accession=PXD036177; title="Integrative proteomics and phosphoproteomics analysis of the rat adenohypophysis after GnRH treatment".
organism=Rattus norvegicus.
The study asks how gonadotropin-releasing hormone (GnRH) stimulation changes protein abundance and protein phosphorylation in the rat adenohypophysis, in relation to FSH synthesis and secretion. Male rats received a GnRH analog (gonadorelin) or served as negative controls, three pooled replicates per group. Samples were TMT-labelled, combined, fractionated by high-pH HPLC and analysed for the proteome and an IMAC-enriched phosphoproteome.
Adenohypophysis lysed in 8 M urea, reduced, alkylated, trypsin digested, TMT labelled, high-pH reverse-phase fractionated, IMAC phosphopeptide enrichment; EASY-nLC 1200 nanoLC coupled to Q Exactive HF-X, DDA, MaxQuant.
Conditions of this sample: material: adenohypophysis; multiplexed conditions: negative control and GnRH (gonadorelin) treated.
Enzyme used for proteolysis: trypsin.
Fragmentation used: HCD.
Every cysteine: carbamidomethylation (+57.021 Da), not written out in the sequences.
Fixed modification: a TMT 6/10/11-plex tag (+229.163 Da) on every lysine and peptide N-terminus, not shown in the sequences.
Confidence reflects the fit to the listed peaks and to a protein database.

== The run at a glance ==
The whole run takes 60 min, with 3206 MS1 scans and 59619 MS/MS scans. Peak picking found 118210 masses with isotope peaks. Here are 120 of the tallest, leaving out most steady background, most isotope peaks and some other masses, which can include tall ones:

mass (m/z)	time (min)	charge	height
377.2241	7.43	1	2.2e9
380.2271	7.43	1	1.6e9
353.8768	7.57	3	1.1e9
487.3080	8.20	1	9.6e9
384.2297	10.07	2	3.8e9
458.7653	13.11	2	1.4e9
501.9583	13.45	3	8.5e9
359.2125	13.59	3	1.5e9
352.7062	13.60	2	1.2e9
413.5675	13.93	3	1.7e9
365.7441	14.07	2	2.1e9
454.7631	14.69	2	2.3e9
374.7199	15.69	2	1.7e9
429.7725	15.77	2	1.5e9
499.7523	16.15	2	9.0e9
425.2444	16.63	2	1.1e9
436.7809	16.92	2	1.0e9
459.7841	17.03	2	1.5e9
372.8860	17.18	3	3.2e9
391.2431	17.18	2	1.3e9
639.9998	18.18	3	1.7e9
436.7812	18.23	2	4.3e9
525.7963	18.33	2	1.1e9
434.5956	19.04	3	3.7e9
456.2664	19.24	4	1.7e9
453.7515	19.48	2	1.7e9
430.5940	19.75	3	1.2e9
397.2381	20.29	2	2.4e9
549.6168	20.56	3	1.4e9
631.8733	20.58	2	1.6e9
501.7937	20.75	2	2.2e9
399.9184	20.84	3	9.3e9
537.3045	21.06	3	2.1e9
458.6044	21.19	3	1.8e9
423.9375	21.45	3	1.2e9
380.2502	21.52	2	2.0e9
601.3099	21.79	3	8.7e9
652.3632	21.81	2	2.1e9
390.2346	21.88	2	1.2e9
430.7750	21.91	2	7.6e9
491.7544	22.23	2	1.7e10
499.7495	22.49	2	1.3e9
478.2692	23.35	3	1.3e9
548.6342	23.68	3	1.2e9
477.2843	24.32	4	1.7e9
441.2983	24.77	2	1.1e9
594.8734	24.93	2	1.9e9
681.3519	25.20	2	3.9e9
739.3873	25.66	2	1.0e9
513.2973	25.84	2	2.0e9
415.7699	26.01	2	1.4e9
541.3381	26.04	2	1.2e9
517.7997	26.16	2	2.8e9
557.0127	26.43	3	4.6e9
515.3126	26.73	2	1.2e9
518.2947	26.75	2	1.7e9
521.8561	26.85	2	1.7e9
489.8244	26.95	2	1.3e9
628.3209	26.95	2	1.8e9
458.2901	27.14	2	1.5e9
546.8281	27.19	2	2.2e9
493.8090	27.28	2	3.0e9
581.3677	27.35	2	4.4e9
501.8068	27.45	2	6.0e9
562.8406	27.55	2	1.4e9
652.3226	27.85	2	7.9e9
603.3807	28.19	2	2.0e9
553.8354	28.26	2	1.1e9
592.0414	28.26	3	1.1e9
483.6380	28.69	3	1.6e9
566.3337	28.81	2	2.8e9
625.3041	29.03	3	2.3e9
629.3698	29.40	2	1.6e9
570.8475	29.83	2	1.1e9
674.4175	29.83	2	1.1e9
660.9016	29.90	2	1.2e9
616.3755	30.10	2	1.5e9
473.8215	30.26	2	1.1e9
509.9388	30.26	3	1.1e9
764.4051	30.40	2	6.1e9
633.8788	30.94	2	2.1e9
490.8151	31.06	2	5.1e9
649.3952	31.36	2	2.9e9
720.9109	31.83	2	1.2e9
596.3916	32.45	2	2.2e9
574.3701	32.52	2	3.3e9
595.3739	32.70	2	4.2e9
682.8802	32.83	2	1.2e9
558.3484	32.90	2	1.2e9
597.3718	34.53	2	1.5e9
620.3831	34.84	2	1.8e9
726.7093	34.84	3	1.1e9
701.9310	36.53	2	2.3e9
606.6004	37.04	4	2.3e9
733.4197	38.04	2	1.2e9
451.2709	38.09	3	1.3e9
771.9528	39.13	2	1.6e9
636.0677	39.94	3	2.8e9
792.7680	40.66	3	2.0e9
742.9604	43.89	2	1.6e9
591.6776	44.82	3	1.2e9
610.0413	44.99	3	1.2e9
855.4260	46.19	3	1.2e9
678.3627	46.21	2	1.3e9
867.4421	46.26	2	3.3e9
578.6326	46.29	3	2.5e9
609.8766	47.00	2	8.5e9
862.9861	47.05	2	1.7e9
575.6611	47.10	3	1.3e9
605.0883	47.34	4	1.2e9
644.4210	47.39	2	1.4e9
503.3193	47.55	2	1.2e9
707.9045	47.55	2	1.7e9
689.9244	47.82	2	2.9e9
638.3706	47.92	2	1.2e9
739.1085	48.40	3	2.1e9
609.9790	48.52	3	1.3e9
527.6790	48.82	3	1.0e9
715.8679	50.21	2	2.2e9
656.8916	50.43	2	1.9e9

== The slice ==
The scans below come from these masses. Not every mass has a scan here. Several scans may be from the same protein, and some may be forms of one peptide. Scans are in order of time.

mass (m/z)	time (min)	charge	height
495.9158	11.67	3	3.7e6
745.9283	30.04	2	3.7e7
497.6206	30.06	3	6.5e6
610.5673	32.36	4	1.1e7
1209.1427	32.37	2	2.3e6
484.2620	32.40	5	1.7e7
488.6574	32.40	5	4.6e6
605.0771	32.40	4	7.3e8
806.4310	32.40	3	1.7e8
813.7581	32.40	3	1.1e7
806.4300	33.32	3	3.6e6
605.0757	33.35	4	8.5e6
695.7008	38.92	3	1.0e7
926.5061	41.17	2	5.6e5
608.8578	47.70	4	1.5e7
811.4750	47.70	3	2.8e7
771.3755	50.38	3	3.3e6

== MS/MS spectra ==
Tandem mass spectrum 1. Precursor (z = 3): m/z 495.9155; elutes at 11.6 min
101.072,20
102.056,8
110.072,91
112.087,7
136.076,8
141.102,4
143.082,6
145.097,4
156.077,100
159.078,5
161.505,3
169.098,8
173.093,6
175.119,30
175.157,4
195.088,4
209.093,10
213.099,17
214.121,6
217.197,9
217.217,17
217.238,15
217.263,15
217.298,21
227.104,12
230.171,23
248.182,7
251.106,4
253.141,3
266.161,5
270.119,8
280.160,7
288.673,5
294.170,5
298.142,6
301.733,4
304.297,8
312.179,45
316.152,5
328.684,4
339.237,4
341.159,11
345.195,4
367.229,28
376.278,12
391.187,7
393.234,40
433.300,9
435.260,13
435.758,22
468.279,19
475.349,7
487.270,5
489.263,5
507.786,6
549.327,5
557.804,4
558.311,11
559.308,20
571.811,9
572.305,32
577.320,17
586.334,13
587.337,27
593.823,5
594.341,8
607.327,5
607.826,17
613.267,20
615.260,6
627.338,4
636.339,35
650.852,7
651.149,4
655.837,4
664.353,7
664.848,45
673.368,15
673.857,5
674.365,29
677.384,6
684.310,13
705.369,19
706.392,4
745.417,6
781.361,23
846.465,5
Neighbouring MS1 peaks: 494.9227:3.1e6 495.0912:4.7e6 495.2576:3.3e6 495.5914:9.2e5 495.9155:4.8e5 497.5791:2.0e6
Assignment: YPSQPAGEDHR
Conf.: 90%
Fragment matches: immonium Q = 101.07; immonium E = 102.06; immonium H = 110.07; immonium R-NH3 = 112.09; immonium Y = 136.08; y1 = 175.12; tag ion = 230.17; y4-NH3++ = 270.12; y2-H2O = 294.17; y2 = 312.18; y7++ = 391.19; b1 = 393.23; a3 = 549.33; b3-H2O = 559.31; b3 = 577.32; y5 = 613.27; a4 = 677.38; y6 = 684.31; b4 = 705.37; y7 = 781.36

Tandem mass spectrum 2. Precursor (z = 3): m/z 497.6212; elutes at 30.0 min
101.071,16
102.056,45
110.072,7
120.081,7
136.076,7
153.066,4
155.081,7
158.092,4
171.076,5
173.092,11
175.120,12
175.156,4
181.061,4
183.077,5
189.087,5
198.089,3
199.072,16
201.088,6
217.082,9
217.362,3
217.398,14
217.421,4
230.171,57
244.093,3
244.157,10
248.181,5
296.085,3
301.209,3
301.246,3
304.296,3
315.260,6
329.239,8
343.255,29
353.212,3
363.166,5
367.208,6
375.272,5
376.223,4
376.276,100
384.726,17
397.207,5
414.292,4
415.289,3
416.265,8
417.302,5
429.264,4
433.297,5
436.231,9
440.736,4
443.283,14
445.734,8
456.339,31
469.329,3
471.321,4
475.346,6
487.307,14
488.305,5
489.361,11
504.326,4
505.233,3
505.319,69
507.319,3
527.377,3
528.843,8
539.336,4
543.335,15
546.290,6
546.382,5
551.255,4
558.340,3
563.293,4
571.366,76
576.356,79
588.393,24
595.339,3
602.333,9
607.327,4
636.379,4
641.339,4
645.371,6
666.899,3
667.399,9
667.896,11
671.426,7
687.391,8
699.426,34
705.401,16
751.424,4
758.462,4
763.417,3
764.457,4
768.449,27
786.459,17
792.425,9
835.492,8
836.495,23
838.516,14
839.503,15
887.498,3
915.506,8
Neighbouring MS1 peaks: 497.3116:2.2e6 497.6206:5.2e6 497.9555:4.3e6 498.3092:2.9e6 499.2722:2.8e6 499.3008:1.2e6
Assignment: ILDQSEAEK
Conf.: 99%
Fragment matches: immonium Q = 101.07; immonium E = 102.06; int EA-CO = 173.09; int EA-H2O = 183.08; int SE-CO = 189.09; int SE-H2O = 199.07; int EA = 201.09; int SE = 217.08; tag ion = 230.17; int DQ = 244.09; y2-H2O++ = 244.16; a1 = 315.26; b1 = 343.26; y1 = 376.28; b2 = 456.34; y2-H2O = 487.31; y2 = 505.32; y3-H2O = 558.34; b3 = 571.37; y3 = 576.36; a4 = 671.43; y4-H2O = 687.39; b4 = 699.43; y4 = 705.40; a5 = 758.46; b5-H2O = 768.45; b5 = 786.46; y5 = 792.43; b6 = 915.51

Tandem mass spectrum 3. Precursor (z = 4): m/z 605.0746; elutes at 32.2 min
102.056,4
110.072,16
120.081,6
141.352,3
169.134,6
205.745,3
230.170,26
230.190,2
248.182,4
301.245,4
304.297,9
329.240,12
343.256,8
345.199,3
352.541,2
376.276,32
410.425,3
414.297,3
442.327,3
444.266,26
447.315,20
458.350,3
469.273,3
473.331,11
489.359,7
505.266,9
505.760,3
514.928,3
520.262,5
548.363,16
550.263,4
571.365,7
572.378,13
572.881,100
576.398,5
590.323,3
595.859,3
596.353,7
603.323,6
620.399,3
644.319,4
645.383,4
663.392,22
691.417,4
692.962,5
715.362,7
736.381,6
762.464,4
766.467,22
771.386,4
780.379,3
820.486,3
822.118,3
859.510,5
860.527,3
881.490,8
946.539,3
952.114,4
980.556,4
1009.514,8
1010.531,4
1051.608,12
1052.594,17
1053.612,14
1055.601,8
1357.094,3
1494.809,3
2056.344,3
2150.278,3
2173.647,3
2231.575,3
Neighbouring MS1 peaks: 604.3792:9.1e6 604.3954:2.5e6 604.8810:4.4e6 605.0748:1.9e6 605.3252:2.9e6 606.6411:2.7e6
Assignment: LLDEGHDPVHESPVDTAK
Conf.: 99%
Fragment matches: immonium E = 102.06; immonium H = 110.07; tag ion = 230.17; b1 = 343.26; y1 = 376.28; y2 = 447.32; b7++ = 505.27; b12+++ = 520.26; y3 = 548.36; int PVHES = 550.26; b3 = 571.37; b9++ = 603.32; y4-H2O = 645.38; y4 = 663.39; b11++ = 736.38; y5 = 762.46; y6 = 859.51; y7 = 946.54; b7 = 1009.51

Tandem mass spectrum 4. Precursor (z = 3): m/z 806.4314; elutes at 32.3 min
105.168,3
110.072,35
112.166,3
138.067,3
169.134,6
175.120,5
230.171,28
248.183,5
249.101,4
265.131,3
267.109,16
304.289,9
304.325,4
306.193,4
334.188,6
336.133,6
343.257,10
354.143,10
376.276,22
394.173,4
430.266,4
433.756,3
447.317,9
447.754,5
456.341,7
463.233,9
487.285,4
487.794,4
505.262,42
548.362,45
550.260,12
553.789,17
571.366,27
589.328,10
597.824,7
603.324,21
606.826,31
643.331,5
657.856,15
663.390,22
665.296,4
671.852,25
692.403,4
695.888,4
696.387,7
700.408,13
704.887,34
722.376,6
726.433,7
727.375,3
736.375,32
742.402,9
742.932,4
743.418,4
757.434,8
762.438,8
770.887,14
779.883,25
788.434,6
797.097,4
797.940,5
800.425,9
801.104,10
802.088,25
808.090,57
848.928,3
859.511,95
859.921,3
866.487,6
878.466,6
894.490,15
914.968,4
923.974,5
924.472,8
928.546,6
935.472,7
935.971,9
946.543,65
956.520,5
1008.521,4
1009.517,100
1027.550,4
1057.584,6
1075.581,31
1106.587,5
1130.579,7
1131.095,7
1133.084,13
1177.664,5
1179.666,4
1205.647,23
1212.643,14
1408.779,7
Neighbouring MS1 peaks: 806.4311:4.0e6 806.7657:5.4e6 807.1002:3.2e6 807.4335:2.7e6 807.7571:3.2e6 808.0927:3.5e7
The same neutral mass as scan 3, in a different charge state and at about the same time. The peaks in common include scan 3's b9++, b11++, y1, y2, y3, y4, y6 and y7.
Assignment: LLDEGHDPVHESPVDTAK
Conf.: 99%
Fragment matches: immonium H = 110.07; tag ion = 230.17; int HE-H2O = 249.10; int HE = 267.11; int PVH = 334.19; int HES-H2O = 336.13; b1 = 343.26; int HES = 354.14; y1 = 376.28; y6++ = 430.27; y2 = 447.32; b6++ = 447.75; b2 = 456.34; int PVHE = 463.23; b7++ = 505.26; y3 = 548.36; int PVHES = 550.26; b8++ = 553.79; b3 = 571.37; y9-H2O++ = 597.82; b9++ = 603.32; y9++ = 606.83; y4 = 663.39; b10++ = 671.85; y11-H2O++ = 695.89; y11-H2O++ M+1 = 696.39; b4 = 700.41; y11++ = 704.89; b11-H2O++ = 727.38; b11++ = 736.38; b5 = 757.43; b12-H2O++ = 770.89; b12++ = 779.88; precursor-H2O+++ = 800.43; y6 = 859.51; b6 = 894.49; y15-H2O++ = 914.97; y15++ = 923.97; y15++ M+1 = 924.47; y7-H2O = 928.55; b15++ = 935.47; b15++ M+1 = 935.97; y7 = 946.54; b7 = 1009.52; y8-H2O = 1057.58; y8 = 1075.58; b8 = 1106.59; b9 = 1205.65; y9 = 1212.64; y11 = 1408.78

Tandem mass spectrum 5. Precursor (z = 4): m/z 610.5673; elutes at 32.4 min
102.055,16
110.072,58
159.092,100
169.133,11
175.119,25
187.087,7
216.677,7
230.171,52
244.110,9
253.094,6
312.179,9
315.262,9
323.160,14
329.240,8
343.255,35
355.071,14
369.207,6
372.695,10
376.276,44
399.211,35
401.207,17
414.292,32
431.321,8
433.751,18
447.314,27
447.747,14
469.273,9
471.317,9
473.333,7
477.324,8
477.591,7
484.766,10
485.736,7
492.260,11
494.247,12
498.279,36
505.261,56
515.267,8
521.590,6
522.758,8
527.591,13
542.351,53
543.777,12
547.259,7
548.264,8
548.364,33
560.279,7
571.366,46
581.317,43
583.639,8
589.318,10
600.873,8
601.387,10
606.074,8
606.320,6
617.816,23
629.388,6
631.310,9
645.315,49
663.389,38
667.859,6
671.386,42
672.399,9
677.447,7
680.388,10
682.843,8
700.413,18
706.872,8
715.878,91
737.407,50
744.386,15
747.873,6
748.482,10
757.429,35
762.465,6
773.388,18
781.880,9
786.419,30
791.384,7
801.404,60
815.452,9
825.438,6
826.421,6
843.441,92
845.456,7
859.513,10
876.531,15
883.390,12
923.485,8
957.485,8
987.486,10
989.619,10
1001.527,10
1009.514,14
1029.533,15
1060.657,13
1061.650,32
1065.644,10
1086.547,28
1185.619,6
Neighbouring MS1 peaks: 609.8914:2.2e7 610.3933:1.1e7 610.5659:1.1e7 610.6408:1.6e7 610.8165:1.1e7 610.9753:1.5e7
Relative to scan 4, the neutral mass is about 21.97 Da heavier. Shared peaks include scan 4's b6++, b7, b7++, y1, y2, y3, y4 and y6. Shifted by that mass, divided by the ion's charge: scan 4's y9++ to 617.82, y11++ to 715.88.
Assignment: LLDEGHDPVHESPVDTAK with a sodium ion in place of a proton (+21.982 Da) (unlocalised)
Conf.: 90%
Fragment matches: immonium E = 102.06; immonium H = 110.07; tag ion = 230.17; a1 = 315.26; b1 = 343.26; y1 = 376.28; y2 = 447.31; b6++ = 447.75; y11+++ = 477.59; b7++ = 505.26; b12+++ = 527.59; y3 = 548.36; b3 = 571.37; precursor-H2O++++ = 606.07; precursor-NH3++++ = 606.32; y9++ = 617.82; b15+++ = 631.31; y4 = 663.39; b4 = 700.41; y11-H2O++ = 706.87; y11++ = 715.88; b5 = 757.43; y5 = 762.47; y12++ = 773.39; b12-H2O++ = 781.88; y6 = 859.51; b7 = 1009.51

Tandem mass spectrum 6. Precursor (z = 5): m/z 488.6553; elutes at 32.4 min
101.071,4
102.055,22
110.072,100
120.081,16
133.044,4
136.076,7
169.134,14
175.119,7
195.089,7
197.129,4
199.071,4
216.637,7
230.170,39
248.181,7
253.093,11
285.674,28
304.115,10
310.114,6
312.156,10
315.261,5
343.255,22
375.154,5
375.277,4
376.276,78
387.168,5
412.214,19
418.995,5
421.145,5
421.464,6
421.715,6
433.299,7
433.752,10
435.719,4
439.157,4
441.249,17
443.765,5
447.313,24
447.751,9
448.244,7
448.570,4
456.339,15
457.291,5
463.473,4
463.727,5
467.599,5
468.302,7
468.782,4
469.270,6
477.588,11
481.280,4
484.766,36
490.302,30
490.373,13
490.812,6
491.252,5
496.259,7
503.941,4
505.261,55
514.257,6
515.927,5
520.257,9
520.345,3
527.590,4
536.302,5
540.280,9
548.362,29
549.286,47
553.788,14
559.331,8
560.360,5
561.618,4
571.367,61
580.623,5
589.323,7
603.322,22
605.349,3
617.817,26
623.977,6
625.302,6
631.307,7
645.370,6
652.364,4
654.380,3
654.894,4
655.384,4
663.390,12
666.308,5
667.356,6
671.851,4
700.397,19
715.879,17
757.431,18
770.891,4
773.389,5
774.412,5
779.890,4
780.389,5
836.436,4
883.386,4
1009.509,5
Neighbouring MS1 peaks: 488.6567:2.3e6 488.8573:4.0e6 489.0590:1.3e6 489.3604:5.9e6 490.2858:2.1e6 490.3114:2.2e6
The same neutral mass as scan 5, in a different charge state and at about the same time. A modification may sit on another residue here, which would move the fragments between the two sites. Shared peaks include scan 5's b15+++, y1, y2, y3, y9++, y11++, y11+++ and y12++.
Assignment: LLDEGHDPVHESPVDTAK + a sodium ion in place of a proton (+21.982 Da) (site open)
Conf.: 90%
Fragment matches: immonium E = 102.06; immonium H = 110.07; int PV-CO = 169.13; int GH = 195.09; int PV = 197.13; tag ion = 230.17; int HD = 253.09; int GHD = 310.11; int DPV = 312.16; a1 = 315.26; b1 = 343.26; y1 = 376.28; y9+++ = 412.21; int DEGH = 439.16; y6++ = 441.25; y2 = 447.31; b6++ = 447.75; b2 = 456.34; y11+++ = 477.59; y7++ = 484.77; b11+++ = 491.25; b7-H2O++ = 496.26; b7++ = 505.26; y12+++ = 515.93; b12+++ = 520.26; y8-H2O++ = 540.28; y3 = 548.36; y8++ = 549.29; b8++ = 553.79; y13+++ = 561.62; b3 = 571.37; y14+++ = 580.62; b9++ = 603.32; y9++ = 617.82; b15+++ = 631.31; y10++ = 667.36; b10++ = 671.85; y11++ = 715.88; b5 = 757.43; b12-H2O++ = 770.89; y12++ = 773.39; b12++ = 779.89; b12++ M+1 = 780.39; b7 = 1009.51

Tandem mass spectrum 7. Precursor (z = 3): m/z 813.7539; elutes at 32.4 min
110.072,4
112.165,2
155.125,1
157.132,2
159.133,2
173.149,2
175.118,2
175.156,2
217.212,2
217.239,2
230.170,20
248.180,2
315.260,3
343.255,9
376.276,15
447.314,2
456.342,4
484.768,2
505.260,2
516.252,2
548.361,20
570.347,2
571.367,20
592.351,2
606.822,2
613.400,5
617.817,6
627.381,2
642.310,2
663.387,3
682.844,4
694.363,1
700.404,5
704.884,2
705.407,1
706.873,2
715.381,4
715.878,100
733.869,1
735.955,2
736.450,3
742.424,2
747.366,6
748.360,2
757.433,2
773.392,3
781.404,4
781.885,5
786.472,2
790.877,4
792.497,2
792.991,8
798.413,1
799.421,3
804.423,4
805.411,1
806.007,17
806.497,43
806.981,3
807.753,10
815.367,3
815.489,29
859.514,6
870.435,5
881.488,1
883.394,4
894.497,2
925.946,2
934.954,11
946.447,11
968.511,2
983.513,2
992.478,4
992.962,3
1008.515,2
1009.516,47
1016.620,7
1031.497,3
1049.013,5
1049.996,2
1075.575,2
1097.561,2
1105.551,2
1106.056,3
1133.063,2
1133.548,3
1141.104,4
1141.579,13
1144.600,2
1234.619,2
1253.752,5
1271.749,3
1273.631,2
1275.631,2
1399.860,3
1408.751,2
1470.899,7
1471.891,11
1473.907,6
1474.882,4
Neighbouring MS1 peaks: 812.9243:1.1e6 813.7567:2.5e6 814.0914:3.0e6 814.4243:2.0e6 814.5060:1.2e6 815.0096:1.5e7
The same neutral mass as scan 5, in a different charge state and at about the same time. Recurring here: that scan's y1, y2, y3, y4, y6, y9++, y11++ and y12++.
Assignment: LLDEGHDPVHESPVDTAK plus a sodium ion in place of a proton (+21.982 Da), site not determined
Conf.: 90%
Fragment matches: immonium H = 110.07; tag ion = 230.17; a1 = 315.26; b1 = 343.26; y1 = 376.28; y2 = 447.31; b2 = 456.34; b7++ = 505.26; y3 = 548.36; b3 = 571.37; y9++ = 617.82; y4 = 663.39; b4 = 700.40; y11-H2O++ = 706.87; y11++ = 715.88; b11++ = 747.37; b5 = 757.43; y12++ = 773.39; b12-H2O++ = 781.89; b12++ = 790.88; precursor-H2O+++ = 807.75; y6 = 859.51; y14++ = 870.44; b6 = 894.50; y15-H2O++ = 925.95; y15++ = 934.95; b15++ = 946.45; y16++ = 992.48; b7 = 1009.52; y17++ = 1049.01; y8 = 1097.56; y9 = 1234.62

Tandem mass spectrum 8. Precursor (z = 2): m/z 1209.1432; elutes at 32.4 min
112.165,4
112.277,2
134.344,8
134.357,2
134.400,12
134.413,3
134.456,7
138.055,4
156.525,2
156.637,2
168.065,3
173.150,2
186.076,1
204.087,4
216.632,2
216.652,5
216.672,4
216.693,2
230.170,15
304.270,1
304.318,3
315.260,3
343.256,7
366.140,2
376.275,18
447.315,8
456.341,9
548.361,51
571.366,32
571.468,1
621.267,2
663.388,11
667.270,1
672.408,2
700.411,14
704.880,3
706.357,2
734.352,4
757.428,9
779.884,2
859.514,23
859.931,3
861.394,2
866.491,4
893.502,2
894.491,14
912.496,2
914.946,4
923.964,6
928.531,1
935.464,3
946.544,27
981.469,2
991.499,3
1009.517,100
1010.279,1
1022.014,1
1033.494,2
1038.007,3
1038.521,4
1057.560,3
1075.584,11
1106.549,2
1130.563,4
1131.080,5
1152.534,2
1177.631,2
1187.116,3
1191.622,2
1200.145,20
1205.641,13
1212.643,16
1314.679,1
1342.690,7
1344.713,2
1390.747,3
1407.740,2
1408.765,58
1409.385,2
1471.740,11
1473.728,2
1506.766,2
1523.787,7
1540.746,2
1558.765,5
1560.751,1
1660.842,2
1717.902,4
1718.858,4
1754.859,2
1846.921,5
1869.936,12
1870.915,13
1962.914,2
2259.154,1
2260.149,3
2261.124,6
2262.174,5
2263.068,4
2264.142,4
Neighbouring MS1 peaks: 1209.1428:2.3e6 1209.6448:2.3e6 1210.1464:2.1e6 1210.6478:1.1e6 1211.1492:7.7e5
Same neutral mass as scan 4, at another charge and at about the same time. Shared peaks include that scan's y4, y6, y7, y8, y9, y11, y11++ and y15++.
Assignment: LLDEGHDPVHESPVDTAK
Conf.: 99%
Fragment matches: tag ion = 230.17; a1 = 315.26; b1 = 343.26; y1 = 376.28; y2 = 447.32; b2 = 456.34; y3 = 548.36; b3 = 571.37; y4 = 663.39; b4 = 700.41; y11++ = 704.88; b5 = 757.43; b12++ = 779.88; y6 = 859.51; a6 = 866.49; b6 = 894.49; y15-H2O++ = 914.95; y15++ = 923.96; y7-H2O = 928.53; b15++ = 935.46; y7 = 946.54; y16++ = 981.47; b7-H2O = 991.50; b7 = 1009.52; y17++ = 1038.01; y8-H2O = 1057.56; y8 = 1075.58; b8 = 1106.55; precursor-H2O++ = 1200.15; b9 = 1205.64; y9 = 1212.64; b10 = 1342.69; y11-H2O = 1390.75; y11 = 1408.77; b11 = 1471.74; y12-NH3 = 1506.77; y12 = 1523.79; b12-H2O = 1540.75; b12 = 1558.77; y13 = 1660.84; y14 = 1717.90; b14 = 1754.86; y15 = 1846.92; b15 = 1869.94

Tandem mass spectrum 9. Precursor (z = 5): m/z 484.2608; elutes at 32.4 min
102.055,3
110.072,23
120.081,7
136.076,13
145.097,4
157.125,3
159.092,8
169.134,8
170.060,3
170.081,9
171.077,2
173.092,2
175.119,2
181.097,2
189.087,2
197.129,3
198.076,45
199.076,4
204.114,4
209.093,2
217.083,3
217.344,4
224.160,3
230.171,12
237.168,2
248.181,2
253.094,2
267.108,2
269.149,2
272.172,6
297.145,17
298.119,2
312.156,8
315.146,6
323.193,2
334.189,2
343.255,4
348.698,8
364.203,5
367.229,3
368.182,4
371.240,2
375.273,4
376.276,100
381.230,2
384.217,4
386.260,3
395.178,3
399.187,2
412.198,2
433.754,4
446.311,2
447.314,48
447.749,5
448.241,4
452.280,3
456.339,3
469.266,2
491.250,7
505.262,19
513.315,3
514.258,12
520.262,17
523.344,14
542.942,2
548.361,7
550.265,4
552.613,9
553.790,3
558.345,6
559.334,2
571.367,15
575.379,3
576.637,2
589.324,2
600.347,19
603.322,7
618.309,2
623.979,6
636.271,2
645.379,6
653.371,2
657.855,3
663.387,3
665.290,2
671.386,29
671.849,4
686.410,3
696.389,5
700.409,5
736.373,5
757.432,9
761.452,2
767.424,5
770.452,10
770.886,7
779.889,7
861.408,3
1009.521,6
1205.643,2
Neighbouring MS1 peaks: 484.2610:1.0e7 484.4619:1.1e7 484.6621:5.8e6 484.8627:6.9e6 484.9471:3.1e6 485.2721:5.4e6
Same neutral mass as scan 3, in a different charge state and at about the same time. Shared peaks include that scan's b7++, b9++, b11++, b12+++, y1, y2, y3 and y4.
Assignment: LLDEGHDPVHESPVDTAK
Conf.: 99%
Fragment matches: immonium E = 102.06; immonium H = 110.07; int TA-CO = 145.10; int PV-CO = 169.13; int TA = 173.09; int ES-CO = 189.09; int PV = 197.13; int ES = 217.08; y2++ = 224.16; tag ion = 230.17; int HD = 253.09; int HE = 267.11; int DPV = 312.16; y4-H2O++ = 323.19; int PVH = 334.19; b1 = 343.26; y1 = 376.28; int SPVD = 399.19; y2 = 447.31; b6++ = 447.75; b10+++ = 448.24; b2 = 456.34; b11+++ = 491.25; b7++ = 505.26; b12+++ = 520.26; y3 = 548.36; int PVHES = 550.27; b13+++ = 552.61; b8++ = 553.79; b3 = 571.37; b9++ = 603.32; b15+++ = 623.98; y4-H2O = 645.38; y4 = 663.39; b10++ = 671.85; b4 = 700.41; b11++ = 736.37; b5 = 757.43; b12-H2O++ = 770.89; b12++ = 779.89; b7 = 1009.52; b9 = 1205.64

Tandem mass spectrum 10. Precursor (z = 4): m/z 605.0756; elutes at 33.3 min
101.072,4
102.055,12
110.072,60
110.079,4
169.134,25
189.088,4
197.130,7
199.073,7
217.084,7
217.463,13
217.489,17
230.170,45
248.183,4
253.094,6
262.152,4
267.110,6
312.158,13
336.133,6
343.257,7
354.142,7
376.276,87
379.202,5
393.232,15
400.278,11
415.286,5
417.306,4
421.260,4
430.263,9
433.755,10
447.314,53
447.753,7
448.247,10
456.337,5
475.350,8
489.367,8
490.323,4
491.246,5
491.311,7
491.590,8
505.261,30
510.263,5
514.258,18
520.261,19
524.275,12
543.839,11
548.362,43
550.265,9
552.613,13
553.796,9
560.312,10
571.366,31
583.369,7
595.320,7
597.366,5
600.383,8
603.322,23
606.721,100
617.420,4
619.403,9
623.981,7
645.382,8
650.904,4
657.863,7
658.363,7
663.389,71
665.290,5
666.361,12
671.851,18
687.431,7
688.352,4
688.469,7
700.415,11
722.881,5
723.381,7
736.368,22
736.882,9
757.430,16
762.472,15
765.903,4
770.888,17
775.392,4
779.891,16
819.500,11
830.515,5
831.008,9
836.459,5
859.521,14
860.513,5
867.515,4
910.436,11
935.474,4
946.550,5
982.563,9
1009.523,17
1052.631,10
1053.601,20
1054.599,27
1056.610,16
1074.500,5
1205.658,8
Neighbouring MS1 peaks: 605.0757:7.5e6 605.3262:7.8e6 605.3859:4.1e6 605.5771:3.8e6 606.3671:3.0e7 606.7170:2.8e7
Same neutral mass as scan 4, at another charge. The peaks in common include that scan's b15++, y1, y2, y3, y4, y6, y6++ and y7.
Assignment: LLDEGHDPVHESPVDTAK
Conf.: 99%
Fragment matches: immonium E = 102.06; immonium H = 110.07; int PV-CO = 169.13; int ES-CO = 189.09; int PV = 197.13; int ES-H2O = 199.07; int ES = 217.08; tag ion = 230.17; int HD = 253.09; int HE = 267.11; int DPV = 312.16; int HES-H2O = 336.13; b1 = 343.26; int HES = 354.14; y1 = 376.28; y6-H2O++ = 421.26; y6++ = 430.26; y2 = 447.31; b6++ = 447.75; b2 = 456.34; b11+++ = 491.25; b7++ = 505.26; b12+++ = 520.26; y3 = 548.36; int PVHES = 550.27; b13+++ = 552.61; b8++ = 553.80; b3 = 571.37; b9++ = 603.32; b15+++ = 623.98; y4-H2O = 645.38; y4 = 663.39; b10++ = 671.85; b4 = 700.42; b11++ = 736.37; b5 = 757.43; b12-H2O++ = 770.89; b12++ = 779.89; y6 = 859.52; b15++ = 935.47; y7 = 946.55; b7 = 1009.52; b9 = 1205.66

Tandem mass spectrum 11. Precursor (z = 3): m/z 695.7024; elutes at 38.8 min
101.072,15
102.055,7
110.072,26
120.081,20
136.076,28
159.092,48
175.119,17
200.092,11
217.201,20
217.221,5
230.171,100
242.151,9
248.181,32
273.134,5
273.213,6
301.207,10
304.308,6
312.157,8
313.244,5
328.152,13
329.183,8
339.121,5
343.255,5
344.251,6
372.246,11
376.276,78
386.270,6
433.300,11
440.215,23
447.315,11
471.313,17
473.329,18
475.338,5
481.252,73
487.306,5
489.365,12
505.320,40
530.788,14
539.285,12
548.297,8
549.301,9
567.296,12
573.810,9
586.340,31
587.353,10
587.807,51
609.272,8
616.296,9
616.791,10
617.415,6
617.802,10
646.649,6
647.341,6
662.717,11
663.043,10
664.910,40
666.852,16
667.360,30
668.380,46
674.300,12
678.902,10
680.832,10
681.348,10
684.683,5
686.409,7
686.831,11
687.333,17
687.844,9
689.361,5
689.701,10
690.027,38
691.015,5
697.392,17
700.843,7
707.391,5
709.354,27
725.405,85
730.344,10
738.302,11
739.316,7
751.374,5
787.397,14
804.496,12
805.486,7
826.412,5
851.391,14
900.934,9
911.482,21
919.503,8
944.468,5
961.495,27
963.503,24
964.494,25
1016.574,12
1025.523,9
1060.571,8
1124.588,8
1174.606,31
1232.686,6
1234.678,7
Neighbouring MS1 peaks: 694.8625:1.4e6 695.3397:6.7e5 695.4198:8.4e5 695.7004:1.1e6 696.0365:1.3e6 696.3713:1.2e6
Assignment: RPFSEDVNWGYEK
Conf.: 99%
Fragment matches: immonium E = 102.06; immonium F = 120.08; immonium Y = 136.08; immonium W = 159.09; tag ion = 230.17; y1 = 376.28; b1 = 386.27; b6++ = 481.25; y2-H2O = 487.31; y2 = 505.32; b7++ = 530.79; b8++ = 587.81; y3 = 668.38; precursor-H2O+++ = 689.70; precursor-NH3+++ = 690.03; b10-NH3++ = 700.84; y4-H2O = 707.39; b10++ = 709.35; y4 = 725.41; y5 = 911.48; b6-NH3 = 944.47; b6 = 961.50; y6 = 1025.52; b7 = 1060.57; y7 = 1124.59; b8 = 1174.61

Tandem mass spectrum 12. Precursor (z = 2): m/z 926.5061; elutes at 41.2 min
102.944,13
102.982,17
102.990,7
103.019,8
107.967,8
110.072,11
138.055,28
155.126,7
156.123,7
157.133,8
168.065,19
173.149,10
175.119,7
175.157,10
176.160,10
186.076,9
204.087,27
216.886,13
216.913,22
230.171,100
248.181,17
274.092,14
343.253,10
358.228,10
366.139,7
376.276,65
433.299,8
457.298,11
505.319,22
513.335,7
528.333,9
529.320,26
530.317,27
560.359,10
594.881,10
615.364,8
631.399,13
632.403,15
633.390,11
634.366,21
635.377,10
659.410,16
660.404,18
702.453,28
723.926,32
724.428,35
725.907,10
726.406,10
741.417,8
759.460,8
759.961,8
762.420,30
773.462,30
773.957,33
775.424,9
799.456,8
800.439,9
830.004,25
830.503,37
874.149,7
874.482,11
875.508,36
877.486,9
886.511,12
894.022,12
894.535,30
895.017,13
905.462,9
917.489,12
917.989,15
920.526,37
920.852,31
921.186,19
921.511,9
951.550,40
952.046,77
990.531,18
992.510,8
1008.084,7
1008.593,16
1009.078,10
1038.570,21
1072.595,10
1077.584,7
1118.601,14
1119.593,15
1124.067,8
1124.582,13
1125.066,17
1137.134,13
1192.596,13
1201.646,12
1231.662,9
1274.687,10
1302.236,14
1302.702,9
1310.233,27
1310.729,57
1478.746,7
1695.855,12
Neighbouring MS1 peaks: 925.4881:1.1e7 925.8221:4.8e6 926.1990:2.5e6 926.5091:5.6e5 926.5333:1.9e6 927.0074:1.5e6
Assignment: GAVASVTFDDFHK
Conf.: 90%
Fragment matches: immonium H = 110.07; tag ion = 230.17; b2 = 358.23; y1 = 376.28; b3 = 457.30; y2 = 513.34; b4 = 528.33; b5 = 615.36; y3 = 660.40; y4 = 775.42; precursor-H2O++ = 917.49; precursor-NH3++ = 917.99; b9 = 1077.58; b10 = 1192.60
Probably co-isolated: KDKEEEVIQDIQEEK/3 at m/z 926.20, with y2 = 505.32; y3 = 634.37; b2 = 702.45; y4 = 762.42; y5 = 875.51; y6 = 990.53

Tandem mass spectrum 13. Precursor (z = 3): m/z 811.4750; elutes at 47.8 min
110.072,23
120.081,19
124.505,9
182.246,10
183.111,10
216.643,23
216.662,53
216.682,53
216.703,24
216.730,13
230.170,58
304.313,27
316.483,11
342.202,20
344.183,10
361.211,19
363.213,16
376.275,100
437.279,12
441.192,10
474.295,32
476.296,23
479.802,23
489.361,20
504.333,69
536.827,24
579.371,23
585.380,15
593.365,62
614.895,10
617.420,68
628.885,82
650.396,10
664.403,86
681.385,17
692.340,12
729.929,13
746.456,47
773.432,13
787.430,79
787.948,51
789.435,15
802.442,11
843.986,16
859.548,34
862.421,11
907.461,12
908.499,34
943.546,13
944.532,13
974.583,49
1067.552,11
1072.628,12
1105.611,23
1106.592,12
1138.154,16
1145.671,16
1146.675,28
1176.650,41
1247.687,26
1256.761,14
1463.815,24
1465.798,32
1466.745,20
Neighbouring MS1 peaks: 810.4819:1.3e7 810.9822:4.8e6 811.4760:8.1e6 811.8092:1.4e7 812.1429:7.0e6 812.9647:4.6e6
Assignment: KELENLAAMDLELQK
Conf.: 99%
Fragment matches: tag ion = 230.17; y1 = 376.28; b4++ = 479.80; y2 = 504.33; b5++ = 536.83; b6++ = 593.37; y3 = 617.42; b7++ = 628.89; b8++ = 664.40; b9++ = 729.93; y4 = 746.46; b10++ = 787.43; y12++ = 802.44; b11++ = 843.99; y5 = 859.55; b12++ = 908.50; y6 = 974.58; b5 = 1072.63; y7 = 1105.61; y8 = 1176.65; y9 = 1247.69; b7 = 1256.76

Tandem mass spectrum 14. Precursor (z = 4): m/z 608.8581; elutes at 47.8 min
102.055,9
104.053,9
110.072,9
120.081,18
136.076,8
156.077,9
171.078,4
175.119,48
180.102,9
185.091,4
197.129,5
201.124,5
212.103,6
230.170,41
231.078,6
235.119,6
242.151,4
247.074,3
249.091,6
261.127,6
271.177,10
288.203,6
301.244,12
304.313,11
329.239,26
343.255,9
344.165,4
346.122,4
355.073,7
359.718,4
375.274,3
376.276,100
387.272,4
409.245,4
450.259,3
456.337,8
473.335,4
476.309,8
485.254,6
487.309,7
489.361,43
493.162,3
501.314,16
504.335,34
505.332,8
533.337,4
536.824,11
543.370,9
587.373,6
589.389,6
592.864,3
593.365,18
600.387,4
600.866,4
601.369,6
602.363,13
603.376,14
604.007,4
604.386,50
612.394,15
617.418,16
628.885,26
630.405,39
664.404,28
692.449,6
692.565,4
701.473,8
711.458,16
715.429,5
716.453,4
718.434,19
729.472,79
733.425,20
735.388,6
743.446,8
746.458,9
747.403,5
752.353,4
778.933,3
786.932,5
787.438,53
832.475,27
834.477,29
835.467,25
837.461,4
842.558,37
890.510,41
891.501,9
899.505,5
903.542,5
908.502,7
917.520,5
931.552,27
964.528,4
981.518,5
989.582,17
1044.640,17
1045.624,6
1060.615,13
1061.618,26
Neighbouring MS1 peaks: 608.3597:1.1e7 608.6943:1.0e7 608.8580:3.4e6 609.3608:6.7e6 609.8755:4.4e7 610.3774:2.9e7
The same neutral mass as scan 13, in a different charge state and at about the same time. Shared peaks include that scan's b7++, b8++, b10++, b12++, y1, y2, y3 and y4.
Assignment: KELENLAAMDLELQK
Conf.: 99%
Fragment matches: immonium E = 102.06; immonium M = 104.05; tag ion = 230.17; y1 = 376.28; y2-NH3 = 487.31; y2 = 504.34; b5++ = 536.82; b6++ = 593.37; y3-NH3 = 600.39; y3 = 617.42; b7++ = 628.89; b8++ = 664.40; y4 = 746.46; b10++ = 787.44; b11-NH3++ = 835.47; b12++ = 908.50

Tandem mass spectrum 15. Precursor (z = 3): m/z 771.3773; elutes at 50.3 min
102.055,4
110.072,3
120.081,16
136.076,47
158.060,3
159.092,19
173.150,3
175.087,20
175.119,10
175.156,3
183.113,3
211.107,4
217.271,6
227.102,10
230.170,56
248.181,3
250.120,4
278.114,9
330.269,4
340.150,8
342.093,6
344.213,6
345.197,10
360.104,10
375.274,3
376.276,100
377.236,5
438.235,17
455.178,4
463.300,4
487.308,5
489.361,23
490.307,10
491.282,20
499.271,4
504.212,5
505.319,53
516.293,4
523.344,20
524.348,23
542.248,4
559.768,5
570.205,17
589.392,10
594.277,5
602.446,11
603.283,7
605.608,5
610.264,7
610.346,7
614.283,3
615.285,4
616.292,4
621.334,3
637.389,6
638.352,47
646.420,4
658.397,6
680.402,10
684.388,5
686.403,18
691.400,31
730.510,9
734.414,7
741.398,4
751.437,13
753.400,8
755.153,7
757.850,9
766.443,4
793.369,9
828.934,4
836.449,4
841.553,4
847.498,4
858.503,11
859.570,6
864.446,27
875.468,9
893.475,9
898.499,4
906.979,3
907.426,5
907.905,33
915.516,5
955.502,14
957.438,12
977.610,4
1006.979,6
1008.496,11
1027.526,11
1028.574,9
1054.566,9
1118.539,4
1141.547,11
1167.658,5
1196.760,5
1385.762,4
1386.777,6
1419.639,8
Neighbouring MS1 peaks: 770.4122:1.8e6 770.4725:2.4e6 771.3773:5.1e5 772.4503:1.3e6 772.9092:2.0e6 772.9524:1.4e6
Assignment: NFFPEYNYDW[+15.9949]WEK
Conf.: 75%
Fragment matches: immonium E = 102.06; immonium F = 120.08; immonium Y = 136.08; immonium W = 159.09; int PE = 227.10; tag ion = 230.17; int YN-CO = 250.12; int YN = 278.11; b1 = 344.21; y1 = 376.28; y4-H2O++ = 438.24; y2-H2O = 487.31; b2 = 491.28; int PEYN = 504.21; y2 = 505.32; a3 = 610.35; b3-NH3 = 621.33; b3 = 638.35; y3 = 691.40; a5 = 836.45; b5 = 864.45; y4-H2O = 875.47; y4 = 893.48; y5 = 1008.50; b6 = 1027.53; b7 = 1141.55; b9 = 1419.64

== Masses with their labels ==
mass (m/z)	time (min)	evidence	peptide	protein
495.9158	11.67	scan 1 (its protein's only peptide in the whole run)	YPSQPAGEDHR	Usp6nl (rests on one peptide)
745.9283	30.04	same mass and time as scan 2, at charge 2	ILDQSEAEK	Mvp
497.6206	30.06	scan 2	ILDQSEAEK	Mvp
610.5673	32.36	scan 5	LLDEGHDPVHESPVDTAK, carrying a sodium ion in place of a proton (+21.982 Da) at an undetermined site	Chgb
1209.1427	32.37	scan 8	LLDEGHDPVHESPVDTAK	Chgb
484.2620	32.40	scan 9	LLDEGHDPVHESPVDTAK	Chgb
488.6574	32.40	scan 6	LLDEGHDPVHESPVDTAK, carrying a sodium ion in place of a proton (+21.982 Da) at an undetermined site	Chgb
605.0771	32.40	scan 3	LLDEGHDPVHESPVDTAK	Chgb
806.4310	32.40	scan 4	LLDEGHDPVHESPVDTAK	Chgb
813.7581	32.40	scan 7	LLDEGHDPVHESPVDTAK, carrying a sodium ion in place of a proton (+21.982 Da) at an undetermined site	Chgb
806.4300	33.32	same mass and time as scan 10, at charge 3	LLDEGHDPVHESPVDTAK	Chgb
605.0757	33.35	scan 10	LLDEGHDPVHESPVDTAK	Chgb
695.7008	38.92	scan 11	RPFSEDVNWGYEK	Chgb
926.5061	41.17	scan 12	GAVASVTFDDFHK	Mvp
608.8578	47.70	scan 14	KELENLAAMDLELQK	Chgb
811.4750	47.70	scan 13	KELENLAAMDLELQK	Chgb
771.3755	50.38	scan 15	NFFPEYNYDW[+15.9949]WEK (uncertain)	Chgb, if the peptide is right

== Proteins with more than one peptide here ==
- Scans 2 and 12: 2 peptides of Major vault protein (Mvp, Q62667). These scans cover residues 581-593 and 693-701 of its 861 residues.
- Scans 3, 4, 5, 6, 7, 8, 9, 10, 11, 13 and 14: 3 peptides of Secretogranin-1 (Chgb, O35314). These scans cover residues 435-452, 571-583 and 652-666 of its 675 residues. Scan 15 may belong here too.